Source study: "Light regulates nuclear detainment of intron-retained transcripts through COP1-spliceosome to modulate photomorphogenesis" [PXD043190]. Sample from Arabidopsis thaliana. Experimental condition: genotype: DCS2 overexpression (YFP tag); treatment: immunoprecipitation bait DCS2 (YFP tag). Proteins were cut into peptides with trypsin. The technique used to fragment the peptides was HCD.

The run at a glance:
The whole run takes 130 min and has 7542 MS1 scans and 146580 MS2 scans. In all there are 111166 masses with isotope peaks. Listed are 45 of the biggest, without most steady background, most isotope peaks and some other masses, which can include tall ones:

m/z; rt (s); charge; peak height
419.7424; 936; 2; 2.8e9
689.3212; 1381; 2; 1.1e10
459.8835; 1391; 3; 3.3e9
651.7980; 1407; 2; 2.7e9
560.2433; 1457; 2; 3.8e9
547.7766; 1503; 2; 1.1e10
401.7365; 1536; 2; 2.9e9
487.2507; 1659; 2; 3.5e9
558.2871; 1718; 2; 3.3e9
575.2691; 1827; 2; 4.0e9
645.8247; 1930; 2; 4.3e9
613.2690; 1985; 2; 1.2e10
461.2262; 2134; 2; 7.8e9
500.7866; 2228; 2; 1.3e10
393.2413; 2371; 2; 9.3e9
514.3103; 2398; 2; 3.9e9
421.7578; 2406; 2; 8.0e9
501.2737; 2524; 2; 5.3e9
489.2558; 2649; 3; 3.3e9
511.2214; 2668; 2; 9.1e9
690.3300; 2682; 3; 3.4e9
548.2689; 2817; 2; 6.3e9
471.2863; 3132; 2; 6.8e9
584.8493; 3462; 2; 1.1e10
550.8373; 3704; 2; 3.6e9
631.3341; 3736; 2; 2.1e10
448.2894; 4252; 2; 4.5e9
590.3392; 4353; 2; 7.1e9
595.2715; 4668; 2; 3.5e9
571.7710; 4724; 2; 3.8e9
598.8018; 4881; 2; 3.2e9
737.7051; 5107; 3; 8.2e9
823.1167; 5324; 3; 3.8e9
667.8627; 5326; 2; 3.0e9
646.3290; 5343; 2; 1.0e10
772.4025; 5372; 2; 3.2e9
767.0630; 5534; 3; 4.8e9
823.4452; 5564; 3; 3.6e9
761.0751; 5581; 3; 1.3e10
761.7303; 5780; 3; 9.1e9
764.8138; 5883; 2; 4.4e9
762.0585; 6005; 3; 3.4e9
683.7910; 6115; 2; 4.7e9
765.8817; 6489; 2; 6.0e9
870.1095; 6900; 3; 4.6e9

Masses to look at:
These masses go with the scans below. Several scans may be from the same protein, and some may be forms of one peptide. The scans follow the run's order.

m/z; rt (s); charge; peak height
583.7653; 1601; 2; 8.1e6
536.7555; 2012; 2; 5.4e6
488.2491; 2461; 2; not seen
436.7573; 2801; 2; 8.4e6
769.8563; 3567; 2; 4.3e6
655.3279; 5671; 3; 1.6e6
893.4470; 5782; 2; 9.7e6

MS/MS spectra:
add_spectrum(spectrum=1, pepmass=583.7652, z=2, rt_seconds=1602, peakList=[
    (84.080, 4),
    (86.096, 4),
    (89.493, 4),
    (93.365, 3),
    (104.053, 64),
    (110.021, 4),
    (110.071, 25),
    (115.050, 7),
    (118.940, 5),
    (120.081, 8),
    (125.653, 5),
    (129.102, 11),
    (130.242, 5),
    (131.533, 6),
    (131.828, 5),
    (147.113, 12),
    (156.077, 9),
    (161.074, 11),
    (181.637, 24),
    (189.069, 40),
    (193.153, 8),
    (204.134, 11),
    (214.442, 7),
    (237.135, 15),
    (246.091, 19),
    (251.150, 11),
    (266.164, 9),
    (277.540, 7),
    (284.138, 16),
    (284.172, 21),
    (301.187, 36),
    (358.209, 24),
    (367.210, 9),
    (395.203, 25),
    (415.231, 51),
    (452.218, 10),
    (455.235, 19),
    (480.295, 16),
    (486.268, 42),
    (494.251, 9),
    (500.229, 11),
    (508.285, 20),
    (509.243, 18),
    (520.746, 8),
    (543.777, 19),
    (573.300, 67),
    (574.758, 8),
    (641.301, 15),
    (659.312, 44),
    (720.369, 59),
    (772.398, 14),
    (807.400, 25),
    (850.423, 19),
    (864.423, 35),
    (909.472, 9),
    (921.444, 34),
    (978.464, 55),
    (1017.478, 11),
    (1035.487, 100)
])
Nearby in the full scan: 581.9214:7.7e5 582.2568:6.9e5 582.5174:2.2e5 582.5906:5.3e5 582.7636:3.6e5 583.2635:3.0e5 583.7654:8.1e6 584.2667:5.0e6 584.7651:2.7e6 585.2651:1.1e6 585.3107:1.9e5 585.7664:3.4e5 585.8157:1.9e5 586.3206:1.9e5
Interpreted peaks:
| m/z | ion |
|---|---|
| 147.113 | y1 +K |
| 204.134 | y2 +G |
| 301.187 | y3 +P |
| 358.209 | y4 +G |
| 415.231 | y5 +G |
| 486.268 | y6 +A |
| 573.300 | y7 +S |
| 720.369 | y8 +F |
| 807.400 | y9 +S |
| 864.423 | y10 +G |
| 921.444 | y11 +G |
| 978.464 | y12 +G |
| 1035.487 | y13 +G |
| 189.069 | b2 +MG |
| 246.091 | b3 +G |
| 129.102 | y1-H2O |
| 395.203 | y9-H2O^2+ |
| 452.218 | y11-H2O^2+ |
| 1017.478 | y13-H2O |
| 509.243 | y13-H2O^2+ |
| 161.074 | a2 |
| 574.758 | precursor-H2O^2+ |
| 115.050 | int GG |
| 84.080 | immonium K-NH3 |
| 104.053 | immonium M |
| 120.081 | immonium F |
Leading candidate: MGGGGSFSAGGPGK
Reliability: 0.99
Lower-ranked matches: -

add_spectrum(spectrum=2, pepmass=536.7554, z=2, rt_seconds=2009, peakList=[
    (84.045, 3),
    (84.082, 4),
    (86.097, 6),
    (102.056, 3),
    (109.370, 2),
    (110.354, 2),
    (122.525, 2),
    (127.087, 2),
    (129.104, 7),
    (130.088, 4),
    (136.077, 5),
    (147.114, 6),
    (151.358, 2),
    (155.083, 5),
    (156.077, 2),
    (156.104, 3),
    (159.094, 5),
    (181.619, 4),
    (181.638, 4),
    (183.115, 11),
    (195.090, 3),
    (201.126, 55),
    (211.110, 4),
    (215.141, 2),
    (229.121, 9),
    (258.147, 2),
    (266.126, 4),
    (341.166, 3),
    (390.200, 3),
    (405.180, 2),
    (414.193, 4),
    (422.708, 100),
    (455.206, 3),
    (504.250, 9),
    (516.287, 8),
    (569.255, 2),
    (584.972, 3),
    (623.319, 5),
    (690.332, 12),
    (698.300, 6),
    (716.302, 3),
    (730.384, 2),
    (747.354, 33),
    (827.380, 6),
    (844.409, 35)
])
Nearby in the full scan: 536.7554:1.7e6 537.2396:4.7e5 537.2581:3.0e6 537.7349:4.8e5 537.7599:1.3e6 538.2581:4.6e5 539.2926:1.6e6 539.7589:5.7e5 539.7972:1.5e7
Interpreted peaks:
| m/z | ion |
|---|---|
| 147.114 | y1 +K |
| 504.250 | y4 +NNE |
| 690.332 | y5 +W |
| 747.354 | y6 +G |
| 844.409 | y7 +P |
| 422.708 | y7^2+ |
| 229.121 | b2 +EV |
| 129.104 | y1-H2O |
| 130.088 | y1-NH3 |
| 258.147 | y2-H2O |
| 827.380 | y7-NH3 |
| 414.193 | y7-NH3^2+ |
| 211.110 | b2-H2O |
| 102.056 | a1 |
| 201.126 | a2 |
| 127.087 | int PG-CO |
| 155.083 | int PG |
| 341.166 | int PGW |
| 569.255 | int PGWNN |
| 698.300 | int PGWNNE |
| 84.045 | immonium E-H2O |
| 84.082 | immonium K-NH3 |
| 159.094 | immonium W |
Leading candidate: EVPGWNNEK
Reliability: 0.99
Lower-ranked matches: -

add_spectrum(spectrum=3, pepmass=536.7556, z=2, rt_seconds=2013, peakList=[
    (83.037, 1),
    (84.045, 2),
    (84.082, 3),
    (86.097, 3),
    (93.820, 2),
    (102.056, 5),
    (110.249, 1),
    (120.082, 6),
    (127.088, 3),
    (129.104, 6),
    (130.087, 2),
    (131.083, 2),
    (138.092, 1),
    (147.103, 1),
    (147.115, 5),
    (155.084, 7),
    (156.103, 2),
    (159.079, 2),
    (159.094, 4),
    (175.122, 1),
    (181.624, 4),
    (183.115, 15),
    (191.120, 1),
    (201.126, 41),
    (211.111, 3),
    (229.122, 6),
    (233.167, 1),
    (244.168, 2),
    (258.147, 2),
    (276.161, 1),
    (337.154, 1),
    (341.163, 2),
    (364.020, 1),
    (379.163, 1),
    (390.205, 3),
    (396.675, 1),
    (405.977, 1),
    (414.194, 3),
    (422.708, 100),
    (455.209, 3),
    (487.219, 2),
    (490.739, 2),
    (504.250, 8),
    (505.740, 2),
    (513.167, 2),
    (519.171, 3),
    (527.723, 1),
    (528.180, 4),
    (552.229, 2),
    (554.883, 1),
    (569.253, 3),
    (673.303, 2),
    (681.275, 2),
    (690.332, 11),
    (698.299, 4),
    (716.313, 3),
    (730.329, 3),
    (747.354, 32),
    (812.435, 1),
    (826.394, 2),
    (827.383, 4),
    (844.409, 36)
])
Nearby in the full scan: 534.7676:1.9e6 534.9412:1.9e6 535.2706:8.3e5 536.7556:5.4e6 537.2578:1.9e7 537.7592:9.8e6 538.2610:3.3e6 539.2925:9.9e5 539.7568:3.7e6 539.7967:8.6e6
The same precursor as scan 2 and at about the same time. The peaks in common include that scan's b2, y1, y4, y5, y6, y7 and y7^2+.
Interpreted peaks:
| m/z | ion |
|---|---|
| 147.115 | y1 +K |
| 276.161 | y2 +E |
| 390.205 | y3 +N |
| 504.250 | y4 +N |
| 690.332 | y5 +W |
| 747.354 | y6 +G |
| 844.409 | y7 +P |
| 422.708 | y7^2+ |
| 229.122 | b2 +EV |
| 129.104 | y1-H2O |
| 130.087 | y1-NH3 |
| 258.147 | y2-H2O |
| 487.219 | y4-NH3 |
| 673.303 | y5-NH3 |
| 337.154 | y5-NH3^2+ |
| 730.329 | y6-NH3 |
| 826.394 | y7-H2O |
| 827.383 | y7-NH3 |
| 414.194 | y7-NH3^2+ |
| 211.111 | b2-H2O |
| 102.056 | a1 |
| 201.126 | a2 |
| 127.088 | int PG-CO |
| 155.084 | int PG |
| 455.209 | int PGWN |
| 569.253 | int PGWNN |
| 698.299 | int PGWNNE |
| 84.045 | immonium E-H2O |
| 84.082 | immonium K-NH3 |
| 159.094 | immonium W |
Leading candidate: EVPGWNNEK
Reliability: 0.99
Lower-ranked matches: -

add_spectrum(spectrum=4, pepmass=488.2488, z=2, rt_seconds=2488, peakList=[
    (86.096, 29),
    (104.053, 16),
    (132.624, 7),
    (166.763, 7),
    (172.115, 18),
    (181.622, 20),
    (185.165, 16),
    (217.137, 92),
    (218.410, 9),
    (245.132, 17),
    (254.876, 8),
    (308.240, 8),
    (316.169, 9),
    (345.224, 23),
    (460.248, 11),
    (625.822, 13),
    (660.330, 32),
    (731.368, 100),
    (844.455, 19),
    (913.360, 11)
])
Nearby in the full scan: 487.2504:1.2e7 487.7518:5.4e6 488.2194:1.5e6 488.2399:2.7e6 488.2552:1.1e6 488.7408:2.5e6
Interpreted peaks:
| m/z | ion |
|---|---|
| 345.224 | y3 +IGR |
| 460.248 | y4 +D |
| 660.330 | y6 +AE |
| 731.368 | y7 +A |
| 844.455 | y8 +I |
| 245.132 | b2 +MI |
| 316.169 | b3 +A |
| 217.137 | a2 |
| 86.096 | immonium L/I |
| 104.053 | immonium M |
Leading candidate: MIAAEDIGR
Reliability: 0.99
Lower-ranked matches: -

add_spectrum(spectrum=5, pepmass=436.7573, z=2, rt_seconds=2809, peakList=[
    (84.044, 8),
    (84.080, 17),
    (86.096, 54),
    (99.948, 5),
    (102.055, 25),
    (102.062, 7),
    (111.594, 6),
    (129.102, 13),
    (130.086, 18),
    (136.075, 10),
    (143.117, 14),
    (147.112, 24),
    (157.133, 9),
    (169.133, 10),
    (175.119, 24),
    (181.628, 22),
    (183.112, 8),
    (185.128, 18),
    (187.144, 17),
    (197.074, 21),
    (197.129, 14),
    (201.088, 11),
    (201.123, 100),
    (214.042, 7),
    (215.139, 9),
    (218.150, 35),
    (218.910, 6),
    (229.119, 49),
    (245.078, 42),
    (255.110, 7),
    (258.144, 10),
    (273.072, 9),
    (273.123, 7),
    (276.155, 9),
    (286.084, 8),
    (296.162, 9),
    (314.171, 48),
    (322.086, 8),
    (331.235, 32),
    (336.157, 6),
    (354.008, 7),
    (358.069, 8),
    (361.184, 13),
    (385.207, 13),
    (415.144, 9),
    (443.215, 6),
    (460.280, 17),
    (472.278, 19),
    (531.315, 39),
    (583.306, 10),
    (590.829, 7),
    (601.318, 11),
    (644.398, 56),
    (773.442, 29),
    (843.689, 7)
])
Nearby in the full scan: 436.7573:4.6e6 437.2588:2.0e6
Interpreted peaks:
| m/z | ion |
|---|---|
| 147.112 | y1 +K |
| 218.150 | y2 +A |
| 331.235 | y3 +L |
| 460.280 | y4 +E |
| 531.315 | y5 +A |
| 644.398 | y6 +I |
| 773.442 | y7 +E |
| 229.119 | b2 +VE |
| 129.102 | y1-H2O |
| 130.086 | y1-NH3 |
| 201.123 | a2 |
| 157.133 | int IA-CO |
| 185.128 | int IA |
| 201.088 | int AE |
| 296.162 | int EIA-H2O |
| 314.171 | int EIA |
| 385.207 | int AELA |
| 443.215 | int EIAE |
| 84.044 | immonium E-H2O |
| 84.080 | immonium K-NH3 |
| 86.096 | immonium L/I |
| 102.055 | immonium E |
Leading candidate: VEIAELAK
Reliability: 0.99
Lower-ranked matches: -

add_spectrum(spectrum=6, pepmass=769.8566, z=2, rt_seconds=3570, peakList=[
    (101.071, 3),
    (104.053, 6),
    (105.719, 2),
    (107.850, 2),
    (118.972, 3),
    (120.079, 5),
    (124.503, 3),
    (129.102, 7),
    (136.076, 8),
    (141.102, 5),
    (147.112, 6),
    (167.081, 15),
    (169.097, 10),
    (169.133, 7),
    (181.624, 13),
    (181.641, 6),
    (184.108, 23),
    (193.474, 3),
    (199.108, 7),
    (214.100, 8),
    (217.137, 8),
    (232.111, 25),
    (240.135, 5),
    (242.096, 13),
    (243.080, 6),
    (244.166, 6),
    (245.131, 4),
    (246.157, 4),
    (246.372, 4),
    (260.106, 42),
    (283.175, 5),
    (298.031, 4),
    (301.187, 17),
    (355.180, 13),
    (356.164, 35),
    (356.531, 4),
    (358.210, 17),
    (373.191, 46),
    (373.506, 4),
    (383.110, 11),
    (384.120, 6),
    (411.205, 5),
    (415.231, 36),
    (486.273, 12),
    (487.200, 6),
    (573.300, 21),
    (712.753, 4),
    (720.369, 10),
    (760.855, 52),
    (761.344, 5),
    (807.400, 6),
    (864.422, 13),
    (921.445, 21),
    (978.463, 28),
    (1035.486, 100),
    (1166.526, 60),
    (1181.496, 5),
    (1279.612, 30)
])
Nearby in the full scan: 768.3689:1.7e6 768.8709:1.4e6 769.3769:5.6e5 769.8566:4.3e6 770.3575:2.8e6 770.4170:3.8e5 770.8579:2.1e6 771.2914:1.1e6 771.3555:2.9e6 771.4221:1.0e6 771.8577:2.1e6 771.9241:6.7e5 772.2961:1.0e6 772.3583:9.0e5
Relative to scan 1, this peptide measures about 372.18 Da heavier. Shared peaks include scan 1's y6, y7, y8, y9, y10, y11, y12 and y13.
Interpreted peaks:
| m/z | ion |
|---|---|
| 147.112 | y1 +K |
| 301.187 | y3 +PG |
| 358.210 | y4 +G |
| 415.231 | y5 +G |
| 486.273 | y6 +A |
| 573.300 | y7 +S |
| 720.369 | y8 +F |
| 807.400 | y9 +S |
| 864.422 | y10 +G |
| 921.445 | y11 +G |
| 978.463 | y12 +G |
| 1035.486 | y13 +G |
| 1166.526 | y14 +M |
| 1279.612 | y15 +L |
| 260.106 | b2 +QM |
| 373.191 | b3 +L |
| 129.102 | y1-H2O |
| 283.175 | y3-H2O |
| 242.096 | b2-H2O |
| 243.080 | b2-NH3 |
| 355.180 | b3-H2O |
| 356.164 | b3-NH3 |
| 487.200 | b4-NH3 |
| 101.071 | a1 |
| 232.111 | a2 |
| 760.855 | precursor-H2O^2+ |
| 761.344 | precursor-NH3^2+ |
| 217.137 | int ML-CO |
| 245.131 | int ML |
| 104.053 | immonium M |
| 120.079 | immonium F |
Leading candidate: QMLMGGGGSFSAGGPGK
Reliability: 0.99
Lower-ranked matches: -

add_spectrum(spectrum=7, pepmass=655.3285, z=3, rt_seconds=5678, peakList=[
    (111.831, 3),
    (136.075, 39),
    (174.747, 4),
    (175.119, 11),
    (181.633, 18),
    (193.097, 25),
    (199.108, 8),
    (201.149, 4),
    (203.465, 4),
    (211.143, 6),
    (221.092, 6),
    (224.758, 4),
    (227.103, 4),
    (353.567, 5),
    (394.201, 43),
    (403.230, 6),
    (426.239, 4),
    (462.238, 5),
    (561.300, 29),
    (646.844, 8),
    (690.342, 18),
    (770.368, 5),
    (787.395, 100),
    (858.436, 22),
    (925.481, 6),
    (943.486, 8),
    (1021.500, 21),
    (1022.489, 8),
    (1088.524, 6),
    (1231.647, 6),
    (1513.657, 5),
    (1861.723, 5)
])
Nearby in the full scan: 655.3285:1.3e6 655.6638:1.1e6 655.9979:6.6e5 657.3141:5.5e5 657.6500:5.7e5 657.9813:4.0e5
Interpreted peaks:
| m/z | ion |
|---|---|
| 175.119 | y1 +R |
| 403.230 | y3 +LD |
| 561.300 | y5 +SA |
| 690.342 | y6 +E |
| 787.395 | y7 +P |
| 394.201 | y7^2+ |
| 858.436 | y8 +A |
| 1021.500 | y9 +Y |
| 221.092 | b2 +GY |
| 943.486 | b10 |
| 770.368 | y7-NH3 |
| 925.481 | b10-H2O |
| 193.097 | a2 |
| 199.108 | int PE-CO |
| 211.143 | int PL |
| 227.103 | int PE |
| 136.075 | immonium Y |
Leading candidate: GYSGPLASPLYAPESALDR
Reliability: 0.99
Lower-ranked matches: -

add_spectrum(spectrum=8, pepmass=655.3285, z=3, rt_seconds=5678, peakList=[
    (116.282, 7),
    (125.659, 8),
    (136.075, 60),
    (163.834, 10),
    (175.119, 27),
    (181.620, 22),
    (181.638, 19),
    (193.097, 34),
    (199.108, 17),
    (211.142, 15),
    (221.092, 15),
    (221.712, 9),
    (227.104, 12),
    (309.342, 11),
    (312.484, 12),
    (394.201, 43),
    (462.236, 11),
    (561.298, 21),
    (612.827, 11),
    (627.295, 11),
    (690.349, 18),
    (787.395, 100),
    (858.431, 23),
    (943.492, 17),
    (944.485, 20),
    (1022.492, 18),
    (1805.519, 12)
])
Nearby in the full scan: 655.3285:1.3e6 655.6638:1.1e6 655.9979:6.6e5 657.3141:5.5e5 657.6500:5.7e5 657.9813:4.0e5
Same precursor as scan 7 and at about the same time. The peaks in common include that scan's b2, b10, y1, y5, y6, y7, y7^2+ and y8.
Interpreted peaks:
| m/z | ion |
|---|---|
| 175.119 | y1 +R |
| 561.298 | y5 |
| 690.349 | y6 +E |
| 787.395 | y7 +P |
| 394.201 | y7^2+ |
| 858.431 | y8 +A |
| 221.092 | b2 +GY |
| 943.492 | b10 |
| 193.097 | a2 |
| 199.108 | int PE-CO |
| 211.142 | int PL |
| 227.104 | int PE |
| 136.075 | immonium Y |
Leading candidate: GYSGPLASPLYAPESALDR
Reliability: 0.90
Lower-ranked matches: -

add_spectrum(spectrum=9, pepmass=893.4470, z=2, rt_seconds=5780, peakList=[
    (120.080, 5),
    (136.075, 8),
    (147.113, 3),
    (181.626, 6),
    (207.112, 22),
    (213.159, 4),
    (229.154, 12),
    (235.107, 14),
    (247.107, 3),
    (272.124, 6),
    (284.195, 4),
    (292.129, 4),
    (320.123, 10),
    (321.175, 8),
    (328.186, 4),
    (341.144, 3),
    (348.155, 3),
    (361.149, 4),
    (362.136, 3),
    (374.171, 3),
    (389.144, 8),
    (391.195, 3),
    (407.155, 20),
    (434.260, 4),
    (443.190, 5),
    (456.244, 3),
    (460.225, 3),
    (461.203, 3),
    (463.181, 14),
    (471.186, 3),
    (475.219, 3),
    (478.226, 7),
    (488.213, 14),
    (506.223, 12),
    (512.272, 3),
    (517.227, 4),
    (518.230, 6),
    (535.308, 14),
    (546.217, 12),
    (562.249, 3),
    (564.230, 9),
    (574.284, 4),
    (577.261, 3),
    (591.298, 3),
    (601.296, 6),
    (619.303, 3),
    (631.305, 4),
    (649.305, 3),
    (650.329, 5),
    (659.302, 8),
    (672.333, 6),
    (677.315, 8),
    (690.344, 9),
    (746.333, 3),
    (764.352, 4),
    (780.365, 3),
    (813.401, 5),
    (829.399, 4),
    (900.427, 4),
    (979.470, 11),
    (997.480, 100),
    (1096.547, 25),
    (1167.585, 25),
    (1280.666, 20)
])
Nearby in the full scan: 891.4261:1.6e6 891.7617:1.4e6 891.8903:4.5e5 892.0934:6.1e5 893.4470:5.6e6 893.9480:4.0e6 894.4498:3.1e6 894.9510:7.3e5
Interpreted peaks:
| m/z | ion |
|---|---|
| 147.113 | y1 +K |
| 321.175 | y3 +SS |
| 434.260 | y4 +I |
| 535.308 | y5 +T |
| 650.329 | y6 +D |
| 813.401 | y7 +Y |
| 900.427 | y8 +S |
| 997.480 | y9 +P |
| 1096.547 | y10 +V |
| 1167.585 | y11 +A |
| 1280.666 | y12 +L |
| 235.107 | b2 +SF |
| 292.129 | b3 +G |
| 407.155 | b4 +D |
| 506.223 | b5 +V |
| 619.303 | b6 +L |
| 690.344 | b7 +A |
| 979.470 | y9-H2O |
| 389.144 | b4-H2O |
| 488.213 | b5-H2O |
| 601.296 | b6-H2O |
| 672.333 | b7-H2O |
| 207.112 | a2 |
| 478.226 | a5 |
| 213.159 | int VL |
| 272.124 | int GDV |
| 284.195 | int VLA |
| 320.123 | int FGD |
| 328.186 | int DVL |
| 348.155 | int PSY |
| 463.181 | int PSYD |
| 564.230 | int PSYDT |
| 677.315 | int PSYDTI |
| 120.080 | immonium F |
| 136.075 | immonium Y |
Leading candidate: SFGDVLAVPSYDTISSK
Reliability: 0.99
Lower-ranked matches: -

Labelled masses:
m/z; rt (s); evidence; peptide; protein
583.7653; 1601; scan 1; MGGGGSFSAGGPGK; MPPalpha1 (or a close relative)
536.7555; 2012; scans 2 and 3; EVPGWNNEK; MPPalpha1 (or a close relative)
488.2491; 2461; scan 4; MIAAEDIGR; MPPalpha1 (or a close relative)
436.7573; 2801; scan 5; VEIAELAK; MPPalpha1
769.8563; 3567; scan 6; QMLMGGGGSFSAGGPGK; MPPalpha1 (or a close relative)
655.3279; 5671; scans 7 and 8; GYSGPLASPLYAPESALDR; MPPalpha1
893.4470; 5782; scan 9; SFGDVLAVPSYDTISSK; MPPalpha1

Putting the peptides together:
- Scans 1, 2, 3, 4, 5, 6, 7, 8 and 9: 7 peptides of Probable mitochondrial-processing peptidase subunit alpha-1, mitochondrial (MPPalpha1, Q9ZU25). These scans cover residues 200-207, 221-239, 315-323, 332-348, 435-443 and 485-501 of its 503 residues. 4 of the peptides could also come from a close relative.